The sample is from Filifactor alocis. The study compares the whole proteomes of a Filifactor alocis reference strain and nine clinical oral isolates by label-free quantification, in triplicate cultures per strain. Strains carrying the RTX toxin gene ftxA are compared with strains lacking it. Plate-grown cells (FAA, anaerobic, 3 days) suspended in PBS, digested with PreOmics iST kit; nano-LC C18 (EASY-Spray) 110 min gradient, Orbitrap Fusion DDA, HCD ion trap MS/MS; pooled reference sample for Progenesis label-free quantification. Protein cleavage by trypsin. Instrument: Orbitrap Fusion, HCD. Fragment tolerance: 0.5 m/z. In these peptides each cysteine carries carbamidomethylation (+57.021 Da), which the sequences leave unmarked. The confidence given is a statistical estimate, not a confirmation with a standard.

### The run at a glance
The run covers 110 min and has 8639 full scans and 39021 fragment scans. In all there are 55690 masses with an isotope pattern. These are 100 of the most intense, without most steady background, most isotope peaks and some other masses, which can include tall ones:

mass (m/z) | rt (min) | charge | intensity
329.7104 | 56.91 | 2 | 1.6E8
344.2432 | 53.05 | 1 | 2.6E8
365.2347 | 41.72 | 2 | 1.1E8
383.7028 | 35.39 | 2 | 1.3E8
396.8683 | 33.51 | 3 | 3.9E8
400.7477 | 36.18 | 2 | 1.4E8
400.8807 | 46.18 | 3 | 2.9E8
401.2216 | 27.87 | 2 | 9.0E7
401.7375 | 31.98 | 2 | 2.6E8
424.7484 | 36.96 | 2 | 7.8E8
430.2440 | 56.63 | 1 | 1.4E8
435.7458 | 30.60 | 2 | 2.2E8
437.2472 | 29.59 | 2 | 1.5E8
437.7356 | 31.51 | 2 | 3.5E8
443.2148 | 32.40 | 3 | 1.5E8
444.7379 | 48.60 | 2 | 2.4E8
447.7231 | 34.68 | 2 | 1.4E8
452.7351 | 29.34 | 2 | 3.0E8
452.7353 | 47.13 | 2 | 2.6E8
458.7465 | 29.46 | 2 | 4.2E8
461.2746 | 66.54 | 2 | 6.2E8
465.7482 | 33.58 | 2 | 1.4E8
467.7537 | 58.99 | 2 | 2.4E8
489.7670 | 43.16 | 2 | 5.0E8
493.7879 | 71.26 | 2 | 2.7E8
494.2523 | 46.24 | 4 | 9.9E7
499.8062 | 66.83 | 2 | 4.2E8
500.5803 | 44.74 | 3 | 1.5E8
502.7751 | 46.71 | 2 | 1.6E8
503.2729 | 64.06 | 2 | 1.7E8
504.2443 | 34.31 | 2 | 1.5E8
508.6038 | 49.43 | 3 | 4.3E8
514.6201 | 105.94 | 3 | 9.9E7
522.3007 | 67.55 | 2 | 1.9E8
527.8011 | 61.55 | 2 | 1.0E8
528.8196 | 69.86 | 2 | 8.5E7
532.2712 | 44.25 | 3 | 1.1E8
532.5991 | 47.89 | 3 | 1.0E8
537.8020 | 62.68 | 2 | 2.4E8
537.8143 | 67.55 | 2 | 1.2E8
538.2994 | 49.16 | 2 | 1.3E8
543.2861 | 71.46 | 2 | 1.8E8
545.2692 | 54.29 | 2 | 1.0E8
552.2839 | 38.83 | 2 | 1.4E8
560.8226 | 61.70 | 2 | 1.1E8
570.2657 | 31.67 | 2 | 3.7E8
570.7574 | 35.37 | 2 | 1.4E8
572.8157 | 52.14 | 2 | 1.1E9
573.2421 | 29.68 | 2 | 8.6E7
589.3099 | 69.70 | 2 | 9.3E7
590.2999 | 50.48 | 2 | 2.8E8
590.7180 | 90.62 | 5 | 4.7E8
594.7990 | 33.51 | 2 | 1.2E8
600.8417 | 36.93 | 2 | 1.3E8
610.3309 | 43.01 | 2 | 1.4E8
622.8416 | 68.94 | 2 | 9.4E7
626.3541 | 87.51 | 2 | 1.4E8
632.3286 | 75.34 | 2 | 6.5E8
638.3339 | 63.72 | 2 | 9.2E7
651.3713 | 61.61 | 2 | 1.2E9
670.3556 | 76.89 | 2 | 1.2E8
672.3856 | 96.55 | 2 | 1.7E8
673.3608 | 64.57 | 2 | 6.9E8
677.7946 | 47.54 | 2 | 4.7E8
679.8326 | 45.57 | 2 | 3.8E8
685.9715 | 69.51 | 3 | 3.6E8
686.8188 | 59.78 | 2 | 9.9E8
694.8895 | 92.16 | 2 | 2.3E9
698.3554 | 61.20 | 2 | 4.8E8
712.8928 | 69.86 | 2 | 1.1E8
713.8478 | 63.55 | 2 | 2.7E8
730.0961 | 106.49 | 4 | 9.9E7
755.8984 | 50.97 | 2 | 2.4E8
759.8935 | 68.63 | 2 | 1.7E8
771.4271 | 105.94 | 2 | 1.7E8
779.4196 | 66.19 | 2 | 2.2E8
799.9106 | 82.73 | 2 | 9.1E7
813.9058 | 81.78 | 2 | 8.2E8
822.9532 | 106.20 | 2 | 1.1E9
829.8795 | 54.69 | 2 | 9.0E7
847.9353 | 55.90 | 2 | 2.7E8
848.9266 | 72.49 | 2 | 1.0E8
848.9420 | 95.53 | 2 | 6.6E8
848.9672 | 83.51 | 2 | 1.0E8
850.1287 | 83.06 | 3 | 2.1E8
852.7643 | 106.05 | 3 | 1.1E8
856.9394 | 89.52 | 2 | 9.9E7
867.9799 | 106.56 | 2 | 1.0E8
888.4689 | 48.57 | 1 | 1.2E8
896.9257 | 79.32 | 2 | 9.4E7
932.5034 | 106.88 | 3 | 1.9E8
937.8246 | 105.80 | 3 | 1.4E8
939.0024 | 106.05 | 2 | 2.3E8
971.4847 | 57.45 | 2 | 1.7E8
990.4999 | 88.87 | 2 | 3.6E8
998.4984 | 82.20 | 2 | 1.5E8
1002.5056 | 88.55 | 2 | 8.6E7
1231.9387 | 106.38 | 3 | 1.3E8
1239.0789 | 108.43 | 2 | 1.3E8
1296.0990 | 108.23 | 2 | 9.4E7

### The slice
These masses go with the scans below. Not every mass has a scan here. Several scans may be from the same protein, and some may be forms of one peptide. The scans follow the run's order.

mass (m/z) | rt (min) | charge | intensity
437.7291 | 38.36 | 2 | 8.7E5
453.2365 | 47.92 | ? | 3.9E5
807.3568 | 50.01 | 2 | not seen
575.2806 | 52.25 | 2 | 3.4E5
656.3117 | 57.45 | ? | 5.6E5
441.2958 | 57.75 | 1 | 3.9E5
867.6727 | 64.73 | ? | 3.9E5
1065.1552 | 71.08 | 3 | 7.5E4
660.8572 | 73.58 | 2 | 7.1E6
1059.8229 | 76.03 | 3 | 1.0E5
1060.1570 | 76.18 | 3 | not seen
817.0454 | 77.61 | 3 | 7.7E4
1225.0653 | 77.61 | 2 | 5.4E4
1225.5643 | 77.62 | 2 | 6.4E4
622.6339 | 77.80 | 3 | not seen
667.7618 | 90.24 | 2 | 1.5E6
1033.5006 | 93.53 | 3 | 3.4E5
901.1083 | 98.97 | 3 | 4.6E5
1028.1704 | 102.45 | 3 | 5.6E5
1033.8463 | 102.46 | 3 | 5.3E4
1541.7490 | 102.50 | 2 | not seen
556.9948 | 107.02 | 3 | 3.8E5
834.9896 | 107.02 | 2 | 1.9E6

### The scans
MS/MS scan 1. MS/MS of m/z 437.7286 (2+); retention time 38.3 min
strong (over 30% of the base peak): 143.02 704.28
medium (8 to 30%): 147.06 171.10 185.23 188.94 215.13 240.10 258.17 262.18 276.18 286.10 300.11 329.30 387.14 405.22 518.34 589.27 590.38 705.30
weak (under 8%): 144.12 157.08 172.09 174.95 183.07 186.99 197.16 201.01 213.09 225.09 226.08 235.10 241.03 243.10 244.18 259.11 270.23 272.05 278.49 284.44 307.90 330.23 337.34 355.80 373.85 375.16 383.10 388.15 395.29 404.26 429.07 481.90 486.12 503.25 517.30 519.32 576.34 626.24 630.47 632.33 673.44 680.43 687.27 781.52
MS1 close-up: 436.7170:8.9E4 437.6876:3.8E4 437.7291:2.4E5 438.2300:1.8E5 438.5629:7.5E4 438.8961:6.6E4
Peak labels: 143.02 -> a2; 147.06 -> y1; 171.10 -> b2; 258.17 -> a3 or y2-H2O; 276.18 -> y2; 286.10 -> b3; 387.14 -> y3-H2O; 405.22 -> y3; 518.34 -> y4; 519.32 -> y4 isotope; 589.27 -> y5; 590.38 -> y5 isotope; 687.27 -> y6-NH3; 704.28 -> y6; 705.30 -> y6 isotope
Peptide matches:
  GLDAIEEK (prob. 95%)
From: Protein GrpE (grpE, D6GR86)

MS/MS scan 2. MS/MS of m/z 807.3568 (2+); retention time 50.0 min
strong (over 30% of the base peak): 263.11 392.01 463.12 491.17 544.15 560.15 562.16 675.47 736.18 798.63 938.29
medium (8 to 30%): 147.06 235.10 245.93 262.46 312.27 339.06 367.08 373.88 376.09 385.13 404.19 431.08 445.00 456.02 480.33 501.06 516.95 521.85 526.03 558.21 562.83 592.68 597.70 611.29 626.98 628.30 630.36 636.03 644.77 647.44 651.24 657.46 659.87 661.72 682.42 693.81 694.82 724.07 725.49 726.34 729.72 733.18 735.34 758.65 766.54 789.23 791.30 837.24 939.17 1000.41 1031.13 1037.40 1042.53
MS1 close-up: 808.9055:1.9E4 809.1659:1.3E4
Peak labels: nothing assigned
Peptide matches: no confident match

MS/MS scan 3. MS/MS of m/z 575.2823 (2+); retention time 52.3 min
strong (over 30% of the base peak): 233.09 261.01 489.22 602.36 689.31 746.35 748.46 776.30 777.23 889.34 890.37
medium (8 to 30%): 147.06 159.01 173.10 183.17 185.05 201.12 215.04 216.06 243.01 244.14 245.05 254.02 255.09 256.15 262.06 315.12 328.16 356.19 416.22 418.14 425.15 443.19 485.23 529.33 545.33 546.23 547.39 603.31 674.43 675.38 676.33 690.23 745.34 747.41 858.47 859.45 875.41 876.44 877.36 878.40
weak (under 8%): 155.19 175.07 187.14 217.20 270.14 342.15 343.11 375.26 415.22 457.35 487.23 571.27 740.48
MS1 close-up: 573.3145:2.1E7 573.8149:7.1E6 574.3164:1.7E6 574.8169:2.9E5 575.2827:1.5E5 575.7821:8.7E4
Peak labels: 175.07 -> y1; 233.09 -> a2; 243.01 -> b2-H2O; 261.01 -> b2; 356.19 -> b3-H2O; 418.14 -> y3; 443.19 -> b4-H2O; 489.22 -> y4; 602.36 -> y5; 603.31 -> y5 isotope; 689.31 -> y6; 690.23 -> y6 isotope; 776.30 -> y7; 777.23 -> y7 isotope; 889.34 -> y8; 890.37 -> y8 isotope
Peptide matches:
  EMLSSLANER (prob. 99%)
From: Protein GrpE (grpE, D6GR86)

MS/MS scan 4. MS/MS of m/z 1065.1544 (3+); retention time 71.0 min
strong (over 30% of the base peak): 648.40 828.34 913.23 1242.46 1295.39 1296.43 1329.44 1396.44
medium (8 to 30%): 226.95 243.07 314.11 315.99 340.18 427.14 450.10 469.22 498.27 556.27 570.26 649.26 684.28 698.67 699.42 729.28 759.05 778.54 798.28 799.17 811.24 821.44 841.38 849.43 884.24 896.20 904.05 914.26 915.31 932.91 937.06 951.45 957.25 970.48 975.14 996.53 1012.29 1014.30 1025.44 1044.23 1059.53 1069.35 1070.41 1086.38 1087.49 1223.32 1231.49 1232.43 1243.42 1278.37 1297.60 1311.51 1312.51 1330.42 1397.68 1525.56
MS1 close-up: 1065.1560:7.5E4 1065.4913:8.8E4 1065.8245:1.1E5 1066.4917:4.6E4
Peak labels: 315.99 -> b3; 450.10 -> y3; 648.40 -> y11++; 684.28 -> y5; 698.67 -> y12++; 729.28 -> b7; 778.54 -> b15++; 798.28 -> y6; 799.17 -> y6 isotope; 828.34 -> b8; 884.24 -> y15++ or y24+++; 896.20 -> y7-NH3; 913.23 -> y7; 914.26 -> y7 isotope; 932.91 -> y16++; 957.25 -> b9; 1012.29 -> y8; 1069.35 -> y9; 1070.41 -> y9 isotope; 1086.38 -> b10; 1242.46 -> b12; 1243.42 -> b12 isotope; 1278.37 -> y11-NH3; 1295.39 -> y11; 1296.43 -> y11 isotope; 1311.51 -> b13-H2O; 1312.51 -> b13-NH3; 1329.44 -> b13; 1330.42 -> b13 isotope; 1396.44 -> y12; 1525.56 -> y13
Peptide matches:
  AEDVEGKVEEGVSPEIETPEGVDNSFM[Oxidation]QR (prob. 99%)
From: Protein GrpE (grpE, D6GR86)

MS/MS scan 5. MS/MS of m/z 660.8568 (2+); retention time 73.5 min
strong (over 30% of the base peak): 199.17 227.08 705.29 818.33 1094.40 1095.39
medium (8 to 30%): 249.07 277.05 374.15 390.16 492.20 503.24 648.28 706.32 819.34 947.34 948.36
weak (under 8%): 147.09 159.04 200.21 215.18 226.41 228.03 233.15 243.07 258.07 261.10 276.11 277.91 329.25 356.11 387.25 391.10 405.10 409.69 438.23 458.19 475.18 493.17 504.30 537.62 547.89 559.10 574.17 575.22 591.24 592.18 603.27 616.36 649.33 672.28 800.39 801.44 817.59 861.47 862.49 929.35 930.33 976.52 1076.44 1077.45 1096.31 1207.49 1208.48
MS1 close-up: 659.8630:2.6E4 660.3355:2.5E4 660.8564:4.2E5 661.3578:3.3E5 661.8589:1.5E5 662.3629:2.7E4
Peak labels: 147.09 -> y1; 199.17 -> a2; 227.08 -> b2; 258.07 -> y2-H2O; 276.11 -> y2; 356.11 -> b3-H2O; 374.15 -> b3; 405.10 -> y3; 409.69 -> y8++; 492.20 -> y4; 493.17 -> y4 isotope; 503.24 -> b4; 504.30 -> b4 isotope; 547.89 -> y10++; 574.17 -> y5-NH3; 591.24 -> y5; 592.18 -> y5 isotope; 616.36 -> b5; 648.28 -> y6; 649.33 -> y6 isotope; 705.29 -> y7; 706.32 -> y7 isotope; 800.39 -> y8-H2O; 818.33 -> y8; 819.34 -> y8 isotope; 929.35 -> y9-H2O; 947.34 -> y9; 948.36 -> y9 isotope; 1076.44 -> y10-H2O; 1077.45 -> y10-NH3; 1094.40 -> y10; 1095.39 -> y10 isotope; 1207.49 -> y11
Peptide matches:
  IIFELGGVSEEK (prob. 99%)
From: Large ribosomal subunit protein uL16 (rplP, D6GQ65)

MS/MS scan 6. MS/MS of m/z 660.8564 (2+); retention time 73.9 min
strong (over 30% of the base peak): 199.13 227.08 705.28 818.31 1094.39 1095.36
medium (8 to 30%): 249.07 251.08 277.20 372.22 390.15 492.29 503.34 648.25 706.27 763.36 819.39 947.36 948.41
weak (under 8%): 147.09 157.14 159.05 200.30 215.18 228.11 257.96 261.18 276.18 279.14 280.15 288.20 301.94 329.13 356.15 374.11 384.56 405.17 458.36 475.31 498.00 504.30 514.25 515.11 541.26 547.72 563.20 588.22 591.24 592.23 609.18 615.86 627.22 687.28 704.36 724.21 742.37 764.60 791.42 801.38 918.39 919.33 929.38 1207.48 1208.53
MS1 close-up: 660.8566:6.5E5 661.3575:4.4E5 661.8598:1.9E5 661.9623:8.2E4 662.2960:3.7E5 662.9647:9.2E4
The same precursor as scan 5 and at about the same time. Recurring here: scan 5's y5, y6, y7, y8, y9, y10, y10++ and y11.
Peak labels: 147.09 -> y1; 199.13 -> a2; 227.08 -> b2; 276.18 -> y2; 356.15 -> b3-H2O; 374.11 -> b3; 405.17 -> y3; 475.31 -> a4; 492.29 -> y4; 503.34 -> b4; 504.30 -> b4 isotope; 547.72 -> y10++; 588.22 -> a5; 591.24 -> y5; 648.25 -> y6; 687.28 -> y7-H2O; 705.28 -> y7; 706.27 -> y7 isotope; 818.31 -> y8; 819.39 -> y8 isotope; 929.38 -> y9-H2O; 947.36 -> y9; 948.41 -> y9 isotope; 1094.39 -> y10; 1095.36 -> y10 isotope; 1207.48 -> y11
Peptide matches:
  IIFELGGVSEEK (prob. 99%)
From: Large ribosomal subunit protein uL16 (rplP, D6GQ65)

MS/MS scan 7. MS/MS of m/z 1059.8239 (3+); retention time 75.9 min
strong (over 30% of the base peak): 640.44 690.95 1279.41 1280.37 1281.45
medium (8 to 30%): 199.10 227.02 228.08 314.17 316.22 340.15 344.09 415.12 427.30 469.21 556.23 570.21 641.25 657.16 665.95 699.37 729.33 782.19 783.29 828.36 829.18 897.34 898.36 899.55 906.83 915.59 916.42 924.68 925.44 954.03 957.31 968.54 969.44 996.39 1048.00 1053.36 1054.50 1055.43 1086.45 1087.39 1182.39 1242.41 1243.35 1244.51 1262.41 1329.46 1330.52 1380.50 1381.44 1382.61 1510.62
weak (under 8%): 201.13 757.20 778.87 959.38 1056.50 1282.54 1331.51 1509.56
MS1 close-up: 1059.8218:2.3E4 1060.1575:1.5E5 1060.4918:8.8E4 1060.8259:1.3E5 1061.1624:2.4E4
Compared with scan 4, this peptide measures about 15.99 Da lighter. Shared peaks include scan 4's b7, b8, b9, b10, b12 and b13. Moved by the same mass: scan 4's y6 to 782.19, y7 to 897.34, y8 to 996.39, y9 to 1053.36, y11 to 1279.41.
Peak labels: 201.13 -> b2; 415.12 -> b4; 640.44 -> y11++; 690.95 -> y12++; 729.33 -> b7; 782.19 -> y6; 828.36 -> b8; 897.34 -> y7; 924.68 -> y16++; 957.31 -> b9; 959.38 -> y17-H2O++; 968.54 -> y17++; 996.39 -> y8; 1053.36 -> y9; 1086.45 -> b10; 1182.39 -> y10; 1242.41 -> b12; 1243.35 -> b12 isotope; 1262.41 -> y11-NH3; 1279.41 -> y11; 1280.37 -> y11 isotope; 1329.46 -> b13; 1330.52 -> b13 isotope; 1380.50 -> y12; 1381.44 -> y12 isotope; 1509.56 -> y13
Peptide matches:
  AEDVEGKVEEGVSPEIETPEGVDNSFMQR (prob. 99%)
From: Protein GrpE (grpE, D6GR86)

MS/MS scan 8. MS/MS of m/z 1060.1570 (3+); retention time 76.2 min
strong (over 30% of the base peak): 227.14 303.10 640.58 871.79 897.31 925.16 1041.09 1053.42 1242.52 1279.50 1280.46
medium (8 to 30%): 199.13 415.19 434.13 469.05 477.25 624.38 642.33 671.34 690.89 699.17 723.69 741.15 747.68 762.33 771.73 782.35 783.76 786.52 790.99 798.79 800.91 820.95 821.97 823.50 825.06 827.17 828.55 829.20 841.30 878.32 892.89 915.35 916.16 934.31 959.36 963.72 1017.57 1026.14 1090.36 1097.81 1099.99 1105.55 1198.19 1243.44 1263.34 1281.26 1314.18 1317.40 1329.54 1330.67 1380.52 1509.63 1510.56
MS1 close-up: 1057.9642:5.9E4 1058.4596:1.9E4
Peak labels: 303.10 -> y2; 415.19 -> b4 or b8++; 434.13 -> y3; 640.58 -> y11++; 690.89 -> y12++; 782.35 -> y6; 897.31 -> y7; 925.16 -> y16++; 1053.42 -> y9; 1242.52 -> b12; 1243.44 -> b12 isotope; 1279.50 -> y11; 1280.46 -> y11 isotope; 1329.54 -> b13; 1330.67 -> b13 isotope; 1380.52 -> y12; 1509.63 -> y13
Peptide matches:
  AEDVEGKVEEGVSPEIETPEGVDNSFMQR as its M+1 isotope (prob. 99%)
From: Protein GrpE (grpE, D6GR86)

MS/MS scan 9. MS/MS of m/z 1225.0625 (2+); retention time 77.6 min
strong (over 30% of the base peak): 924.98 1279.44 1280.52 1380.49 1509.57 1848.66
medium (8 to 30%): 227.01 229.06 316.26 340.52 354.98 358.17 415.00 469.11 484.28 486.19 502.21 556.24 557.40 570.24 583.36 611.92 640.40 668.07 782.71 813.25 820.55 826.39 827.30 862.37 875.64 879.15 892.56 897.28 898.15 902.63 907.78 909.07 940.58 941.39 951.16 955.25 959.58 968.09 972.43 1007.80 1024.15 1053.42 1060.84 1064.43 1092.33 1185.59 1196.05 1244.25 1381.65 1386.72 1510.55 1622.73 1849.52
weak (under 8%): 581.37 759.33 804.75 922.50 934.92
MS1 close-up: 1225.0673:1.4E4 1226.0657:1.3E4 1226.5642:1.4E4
Against scan 7, the neutral mass is about 728.34 Da lighter. Recurring here: scan 7's y7, y9, y11, y11++, y12, y13 and y16++. Moved by the same mass: that scan's b9 to 229.06 (b2 here), b10 to 358.17 (b3 here).
Peak labels: 229.06 -> b2; 358.17 -> b3; 415.00 -> b4; 486.19 -> a5; 581.37 -> y4; 640.40 -> y11++; 827.30 -> b8; 897.28 -> y7; 898.15 -> y7 isotope; 922.50 -> b9-H2O; 924.98 -> y16++; 934.92 -> b18++; 1053.42 -> y9; 1279.44 -> y11; 1280.52 -> y11 isotope; 1380.49 -> y12; 1381.65 -> y12 isotope; 1509.57 -> y13; 1510.55 -> y13 isotope; 1622.73 -> y14; 1848.66 -> y16; 1849.52 -> y16 isotope
Peptide matches:
  VEEGVSPEIETPEGVDNSFMQR (prob. 99%)
From: Protein GrpE (grpE, D6GR86)

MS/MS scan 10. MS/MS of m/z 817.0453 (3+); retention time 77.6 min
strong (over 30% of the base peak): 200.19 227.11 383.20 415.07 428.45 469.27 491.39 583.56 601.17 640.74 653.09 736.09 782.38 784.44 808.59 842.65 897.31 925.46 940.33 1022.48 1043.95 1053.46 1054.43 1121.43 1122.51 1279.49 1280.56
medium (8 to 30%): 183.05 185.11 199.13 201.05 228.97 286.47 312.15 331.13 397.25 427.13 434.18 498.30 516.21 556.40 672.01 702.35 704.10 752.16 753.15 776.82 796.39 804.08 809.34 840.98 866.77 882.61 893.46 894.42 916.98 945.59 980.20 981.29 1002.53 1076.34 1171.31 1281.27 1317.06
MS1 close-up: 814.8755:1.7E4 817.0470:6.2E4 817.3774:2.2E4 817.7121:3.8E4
Same neutral mass as scan 9, at another charge and at about the same time. The peaks in common include that scan's b2, b4, y7, y9, y11 and y11++.
Peak labels: 228.97 -> b2; 415.07 -> b4; 434.18 -> y3; 601.17 -> b6; 640.74 -> y11++; 776.82 -> b15++; 782.38 -> y6; 897.31 -> y7; 940.33 -> b9; 1053.46 -> y9; 1054.43 -> y9 isotope; 1279.49 -> y11; 1280.56 -> y11 isotope
Peptide matches:
  VEEGVSPEIETPEGVDNSFMQR (prob. 90%)
From: Protein GrpE (grpE, D6GR86)

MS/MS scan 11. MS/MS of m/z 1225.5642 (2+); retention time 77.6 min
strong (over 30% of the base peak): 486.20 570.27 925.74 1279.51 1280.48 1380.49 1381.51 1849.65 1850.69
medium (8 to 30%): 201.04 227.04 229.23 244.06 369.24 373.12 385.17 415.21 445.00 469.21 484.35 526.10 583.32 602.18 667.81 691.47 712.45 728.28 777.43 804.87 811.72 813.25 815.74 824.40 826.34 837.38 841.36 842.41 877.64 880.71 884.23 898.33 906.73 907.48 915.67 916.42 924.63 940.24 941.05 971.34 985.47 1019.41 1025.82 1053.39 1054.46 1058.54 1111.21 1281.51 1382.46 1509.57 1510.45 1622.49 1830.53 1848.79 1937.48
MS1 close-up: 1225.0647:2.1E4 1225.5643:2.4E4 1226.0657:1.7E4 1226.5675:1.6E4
Peak labels: 201.04 -> a2; 415.21 -> b4; 486.20 -> a5; 811.72 -> y14++; 940.24 -> b9; 941.05 -> b9 isotope; 1053.39 -> y9; 1054.46 -> y9 isotope; 1111.21 -> y20++; 1279.51 -> y11; 1280.48 -> y11 isotope; 1380.49 -> y12; 1509.57 -> y13; 1510.45 -> y13 isotope; 1848.79 -> y16; 1849.65 -> y16 isotope
Peptide matches:
  VEEGVSPEIETPEGVDNSFMQR as its M+1 isotope (prob. 70%)
  VEEGVSPEIETPEGVDN[Deamidated]SFMQR (prob. 15%)
A deamidated peptide is hard to tell from a heavier isotope of the unmodified one.
From: Protein GrpE (grpE, D6GR86), if the peptide is right

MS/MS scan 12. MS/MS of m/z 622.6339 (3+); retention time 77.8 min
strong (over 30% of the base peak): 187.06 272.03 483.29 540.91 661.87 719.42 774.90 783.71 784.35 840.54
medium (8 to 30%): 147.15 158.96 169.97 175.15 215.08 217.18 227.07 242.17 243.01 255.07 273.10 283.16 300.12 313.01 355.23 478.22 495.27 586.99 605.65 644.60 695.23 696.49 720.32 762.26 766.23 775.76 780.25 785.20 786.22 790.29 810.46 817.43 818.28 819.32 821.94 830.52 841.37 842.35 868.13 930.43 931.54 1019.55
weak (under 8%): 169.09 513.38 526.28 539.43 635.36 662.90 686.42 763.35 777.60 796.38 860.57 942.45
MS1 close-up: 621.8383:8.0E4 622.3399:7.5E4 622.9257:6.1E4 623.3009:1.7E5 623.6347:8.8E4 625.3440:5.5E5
Peak labels: nothing assigned
Peptide matches: not identified

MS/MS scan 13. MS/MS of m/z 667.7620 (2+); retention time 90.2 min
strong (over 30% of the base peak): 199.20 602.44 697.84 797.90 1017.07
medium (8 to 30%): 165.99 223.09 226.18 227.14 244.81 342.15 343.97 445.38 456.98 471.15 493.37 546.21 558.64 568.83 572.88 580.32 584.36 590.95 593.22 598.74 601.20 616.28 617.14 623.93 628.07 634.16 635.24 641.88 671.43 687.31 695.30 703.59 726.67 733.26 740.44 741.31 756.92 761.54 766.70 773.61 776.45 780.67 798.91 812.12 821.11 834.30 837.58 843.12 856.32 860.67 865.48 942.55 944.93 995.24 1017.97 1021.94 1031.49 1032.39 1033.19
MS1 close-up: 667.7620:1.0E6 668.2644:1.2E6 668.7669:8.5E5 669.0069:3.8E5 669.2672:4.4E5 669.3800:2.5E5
Peak labels: nothing assigned
Peptide matches: no confident match

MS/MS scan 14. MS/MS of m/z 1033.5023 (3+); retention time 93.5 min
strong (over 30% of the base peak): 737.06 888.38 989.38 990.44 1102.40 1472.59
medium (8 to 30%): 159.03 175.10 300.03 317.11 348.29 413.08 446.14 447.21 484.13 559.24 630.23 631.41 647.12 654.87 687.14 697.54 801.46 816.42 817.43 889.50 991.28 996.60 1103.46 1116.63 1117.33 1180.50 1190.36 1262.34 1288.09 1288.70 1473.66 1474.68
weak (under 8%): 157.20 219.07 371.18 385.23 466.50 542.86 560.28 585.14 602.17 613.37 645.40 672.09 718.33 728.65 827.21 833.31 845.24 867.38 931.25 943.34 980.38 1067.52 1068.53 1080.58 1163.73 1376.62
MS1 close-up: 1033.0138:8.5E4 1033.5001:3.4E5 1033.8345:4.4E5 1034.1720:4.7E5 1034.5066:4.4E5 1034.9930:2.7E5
Peak labels: 159.03 -> imm W; 175.10 -> y1; 300.03 -> b3; 317.11 -> y3; 385.23 -> a4; 413.08 -> b4; 446.14 -> y4; 484.13 -> b5; 559.24 -> y5; 560.28 -> y5 isotope; 630.23 -> b6-NH3; 647.12 -> b6; 687.14 -> b7-NH3 or y6; 737.06 -> y13++; 801.46 -> y14++ or y7; 833.31 -> b8; 888.38 -> y8; 889.50 -> y8 isotope; 989.38 -> y9; 990.44 -> y9 isotope; 1067.52 -> b10; 1102.40 -> y10; 1103.46 -> y10 isotope; 1180.50 -> b11; 1288.70 -> y11; 1472.59 -> y13; 1473.66 -> y13 isotope
Peptide matches:
  GNQIAYGEYALVAM[Oxidation]EPSWITSNQIEAAR (prob. 99%)
From: Large ribosomal subunit protein uL16 (rplP, D6GQ65)

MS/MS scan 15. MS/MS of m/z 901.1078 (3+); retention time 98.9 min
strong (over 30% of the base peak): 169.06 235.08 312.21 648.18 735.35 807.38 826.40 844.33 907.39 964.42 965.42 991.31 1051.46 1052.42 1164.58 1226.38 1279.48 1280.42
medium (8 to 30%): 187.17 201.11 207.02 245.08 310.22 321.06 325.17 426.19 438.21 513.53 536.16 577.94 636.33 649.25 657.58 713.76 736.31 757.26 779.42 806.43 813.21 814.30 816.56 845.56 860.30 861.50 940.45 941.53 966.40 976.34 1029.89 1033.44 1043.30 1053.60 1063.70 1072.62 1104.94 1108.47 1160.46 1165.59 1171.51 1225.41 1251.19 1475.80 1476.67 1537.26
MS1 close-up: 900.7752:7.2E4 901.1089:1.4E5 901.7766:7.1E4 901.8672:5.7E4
Peak labels: nothing assigned
Peptide matches: not identified

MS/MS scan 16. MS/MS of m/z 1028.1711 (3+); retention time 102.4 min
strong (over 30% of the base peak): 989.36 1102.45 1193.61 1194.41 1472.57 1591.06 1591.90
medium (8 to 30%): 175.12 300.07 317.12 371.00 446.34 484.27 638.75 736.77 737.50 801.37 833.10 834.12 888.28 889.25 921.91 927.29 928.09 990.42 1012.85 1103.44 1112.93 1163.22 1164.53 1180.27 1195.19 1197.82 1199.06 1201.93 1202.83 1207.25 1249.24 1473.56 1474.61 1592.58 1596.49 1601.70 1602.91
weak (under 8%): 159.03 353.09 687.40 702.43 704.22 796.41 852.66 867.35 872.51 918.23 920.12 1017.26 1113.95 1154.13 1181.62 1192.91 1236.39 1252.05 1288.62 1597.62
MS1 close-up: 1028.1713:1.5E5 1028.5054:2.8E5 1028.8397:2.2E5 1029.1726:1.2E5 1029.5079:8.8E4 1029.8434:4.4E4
Against scan 14, the neutral mass is about 15.99 Da lighter. Recurring here: that scan's y3, y4, y8, y9, y10, y11, y13 and y13++.
Peak labels: 175.12 -> y1; 300.07 -> b3 or y3-NH3; 317.12 -> y3; 446.34 -> y4; 484.27 -> b5; 687.40 -> y6; 704.22 -> b7; 736.77 -> y13++; 801.37 -> y7 or y14++; 833.10 -> b8; 834.12 -> b8 isotope; 867.35 -> y15++; 888.28 -> y8; 889.25 -> y8 isotope; 989.36 -> y9; 990.42 -> y9 isotope; 1102.45 -> y10; 1103.44 -> y10 isotope; 1180.27 -> b11; 1288.62 -> y11; 1472.57 -> y13; 1473.56 -> y13 isotope; 1592.58 -> b15-H2O; 1601.70 -> y14
Peptide matches:
  GNQIAYGEYALVAMEPSWITSNQIEAAR (prob. 99%)
From: Large ribosomal subunit protein uL16 (rplP, D6GQ65)

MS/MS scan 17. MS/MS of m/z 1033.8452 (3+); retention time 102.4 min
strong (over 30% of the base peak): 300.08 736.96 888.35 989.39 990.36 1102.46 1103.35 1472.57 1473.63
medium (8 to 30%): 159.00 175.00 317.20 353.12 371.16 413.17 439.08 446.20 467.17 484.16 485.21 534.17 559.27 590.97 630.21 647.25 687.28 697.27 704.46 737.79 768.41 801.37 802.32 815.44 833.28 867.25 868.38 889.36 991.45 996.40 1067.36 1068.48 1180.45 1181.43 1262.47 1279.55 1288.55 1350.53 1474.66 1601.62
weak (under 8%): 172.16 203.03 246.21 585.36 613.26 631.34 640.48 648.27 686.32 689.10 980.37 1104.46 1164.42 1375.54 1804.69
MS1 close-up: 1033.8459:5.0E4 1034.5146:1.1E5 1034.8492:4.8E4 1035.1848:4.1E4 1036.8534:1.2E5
Peak labels: 159.00 -> imm W; 172.16 -> b2; 175.00 -> y1; 246.21 -> y2; 300.08 -> b3; 317.20 -> y3; 413.17 -> b4; 446.20 -> y4; 467.17 -> b5-NH3; 484.16 -> b5; 534.17 -> b10++; 559.27 -> y5; 630.21 -> b6-NH3; 647.25 -> b6; 686.32 -> b7-H2O; 687.28 -> y6; 736.96 -> y13++; 801.37 -> y7; 802.32 -> y7 isotope; 833.28 -> b8; 888.35 -> y8; 889.36 -> y8 isotope; 989.39 -> y9; 990.36 -> y9 isotope; 996.40 -> b9; 1067.36 -> b10; 1068.48 -> b10 isotope; 1102.46 -> y10; 1103.35 -> y10 isotope; 1180.45 -> b11; 1181.43 -> b11 isotope; 1262.47 -> b12-NH3; 1279.55 -> b12; 1288.55 -> y11; 1350.53 -> b13; 1375.54 -> y12; 1472.57 -> y13; 1473.63 -> y13 isotope; 1601.62 -> y14
Peptide matches:
  GNQIAYGEYALVAM[Oxidation]EPSWITSNQIEAAR as its M+1 isotope (prob. 90%)
From: Large ribosomal subunit protein uL16 (rplP, D6GQ65)

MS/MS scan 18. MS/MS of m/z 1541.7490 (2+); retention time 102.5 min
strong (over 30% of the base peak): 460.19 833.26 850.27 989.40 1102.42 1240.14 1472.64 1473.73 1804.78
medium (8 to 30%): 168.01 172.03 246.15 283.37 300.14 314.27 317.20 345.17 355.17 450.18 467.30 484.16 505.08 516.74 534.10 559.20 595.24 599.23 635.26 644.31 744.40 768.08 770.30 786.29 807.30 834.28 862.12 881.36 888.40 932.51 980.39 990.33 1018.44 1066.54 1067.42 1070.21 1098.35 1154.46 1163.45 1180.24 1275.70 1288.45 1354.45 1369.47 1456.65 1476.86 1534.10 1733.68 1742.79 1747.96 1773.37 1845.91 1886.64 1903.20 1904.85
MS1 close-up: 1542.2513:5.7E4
The same neutral mass as scan 16, in a different charge state and at about the same time. Shared peaks include that scan's b8, b11, y3, y8, y9, y10, y11 and y13.
Peak labels: 172.03 -> b2; 246.15 -> y2; 300.14 -> b3; 317.20 -> y3; 467.30 -> b5-NH3; 484.16 -> b5; 559.20 -> y5; 833.26 -> b8; 834.28 -> b8 isotope; 888.40 -> y8; 989.40 -> y9; 990.33 -> y9 isotope; 1067.42 -> b10; 1102.42 -> y10; 1163.45 -> b11-NH3; 1180.24 -> b11; 1288.45 -> y11; 1472.64 -> y13; 1473.73 -> y13 isotope
Peptide matches:
  GNQIAYGEYALVAMEPSWITSNQIEAAR (prob. 99%)
From: Large ribosomal subunit protein uL16 (rplP, D6GQ65)

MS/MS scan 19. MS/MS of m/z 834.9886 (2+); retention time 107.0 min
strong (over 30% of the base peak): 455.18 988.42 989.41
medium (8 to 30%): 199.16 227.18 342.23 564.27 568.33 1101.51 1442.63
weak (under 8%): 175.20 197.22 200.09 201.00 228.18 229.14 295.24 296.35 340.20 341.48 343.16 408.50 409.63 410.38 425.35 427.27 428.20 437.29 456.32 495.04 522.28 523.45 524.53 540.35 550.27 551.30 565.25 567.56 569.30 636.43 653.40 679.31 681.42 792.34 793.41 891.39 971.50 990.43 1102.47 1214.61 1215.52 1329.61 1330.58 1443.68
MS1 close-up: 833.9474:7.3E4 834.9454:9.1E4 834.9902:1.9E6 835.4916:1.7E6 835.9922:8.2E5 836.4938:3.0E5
Peak labels: 199.16 -> a2; 227.18 -> b2; 340.20 -> b3; 427.27 -> a4; 455.18 -> b4; 456.32 -> b4 isotope; 540.35 -> a5; 550.27 -> b5-H2O; 551.30 -> b5-H2O isotope; 564.27 -> y4; 565.25 -> y4 isotope; 568.33 -> b5; 569.30 -> b5 isotope; 679.31 -> y5; 681.42 -> b6; 792.34 -> y6; 793.41 -> y6 isotope; 891.39 -> y7; 971.50 -> y8-NH3; 988.42 -> y8; 989.41 -> y8 isotope; 1101.51 -> y9; 1102.47 -> y9 isotope; 1214.61 -> y10; 1215.52 -> y10 isotope; 1329.61 -> y11; 1330.58 -> y11 isotope; 1442.63 -> y12; 1443.68 -> y12 isotope
Peptide matches:
  IILDLLPVLDNFQR (prob. 99%)
From: Protein GrpE (grpE, D6GR86)

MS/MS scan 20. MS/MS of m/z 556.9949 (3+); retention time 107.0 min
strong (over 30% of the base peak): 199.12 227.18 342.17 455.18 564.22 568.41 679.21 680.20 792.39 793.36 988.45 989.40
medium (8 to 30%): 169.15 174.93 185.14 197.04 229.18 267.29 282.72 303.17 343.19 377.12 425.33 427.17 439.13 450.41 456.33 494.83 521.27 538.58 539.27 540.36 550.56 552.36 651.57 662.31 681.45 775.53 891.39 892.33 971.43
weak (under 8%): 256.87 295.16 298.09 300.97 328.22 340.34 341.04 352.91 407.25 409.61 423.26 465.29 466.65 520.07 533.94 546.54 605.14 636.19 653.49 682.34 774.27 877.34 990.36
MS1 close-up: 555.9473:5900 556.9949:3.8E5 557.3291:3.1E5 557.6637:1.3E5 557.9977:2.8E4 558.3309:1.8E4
Same neutral mass as scan 19, at another charge and at about the same time. The peaks in common include that scan's b4, b5, b6, y4, y5, y6, y7 and y8.
Peak labels: 174.93 -> y1; 199.12 -> a2; 227.18 -> b2; 282.72 -> y4++; 303.17 -> y2; 439.13 -> b8++; 455.18 -> b4; 456.33 -> b4 isotope; 494.83 -> y8++; 540.36 -> a5; 564.22 -> y4; 568.41 -> b5; 662.31 -> y5-NH3; 679.21 -> y5; 680.20 -> y5 isotope; 681.45 -> b6; 682.34 -> b6 isotope; 774.27 -> y6-H2O; 792.39 -> y6; 793.36 -> y6 isotope; 891.39 -> y7; 971.43 -> y8-NH3; 988.45 -> y8; 989.40 -> y8 isotope
Peptide matches:
  IILDLLPVLDNFQR (prob. 99%)
From: Protein GrpE (grpE, D6GR86)

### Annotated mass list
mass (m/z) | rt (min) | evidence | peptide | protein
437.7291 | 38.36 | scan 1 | GLDAIEEK | grpE
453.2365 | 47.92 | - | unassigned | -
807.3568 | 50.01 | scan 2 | unassigned | -
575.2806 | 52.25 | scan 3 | EMLSSLANER | grpE
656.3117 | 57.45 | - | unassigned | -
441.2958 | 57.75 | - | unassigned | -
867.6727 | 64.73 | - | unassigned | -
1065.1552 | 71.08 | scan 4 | AEDVEGKVEEGVSPEIETPEGVDNSFM[Oxidation]QR | grpE
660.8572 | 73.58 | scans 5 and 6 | IIFELGGVSEEK | rplP
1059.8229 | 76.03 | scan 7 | AEDVEGKVEEGVSPEIETPEGVDNSFMQR | grpE
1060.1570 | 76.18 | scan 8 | AEDVEGKVEEGVSPEIETPEGVDNSFMQR as its M+1 isotope | grpE
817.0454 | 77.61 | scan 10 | VEEGVSPEIETPEGVDNSFMQR | grpE
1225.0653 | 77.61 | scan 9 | VEEGVSPEIETPEGVDNSFMQR | grpE
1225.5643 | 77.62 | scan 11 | VEEGVSPEIETPEGVDNSFMQR as its M+1 isotope (uncertain) | grpE, if the peptide is right
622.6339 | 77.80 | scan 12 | unassigned | -
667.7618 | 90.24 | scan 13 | unassigned | -
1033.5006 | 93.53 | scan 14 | GNQIAYGEYALVAM[Oxidation]EPSWITSNQIEAAR | rplP
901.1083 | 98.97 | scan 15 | unassigned | -
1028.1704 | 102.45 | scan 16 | GNQIAYGEYALVAMEPSWITSNQIEAAR | rplP
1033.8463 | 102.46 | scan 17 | GNQIAYGEYALVAM[Oxidation]EPSWITSNQIEAAR as its M+1 isotope | rplP
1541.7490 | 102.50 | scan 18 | GNQIAYGEYALVAMEPSWITSNQIEAAR | rplP
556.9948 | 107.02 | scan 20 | IILDLLPVLDNFQR | grpE
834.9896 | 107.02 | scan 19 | IILDLLPVLDNFQR | grpE

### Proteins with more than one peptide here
- Scans 1, 3, 4, 7, 8, 9, 10, 19 and 20: 5 peptides of Protein GrpE (grpE, D6GR86). These scans cover residues 20-48 and 86-117 of its 193 residues. Scan 11 may belong here too.
- Scans 5, 6, 14, 16, 17 and 18: 2 peptides of Large ribosomal subunit protein uL16 (rplP, D6GQ65). These scans cover residues 24-51 and 102-113 of its 146 residues.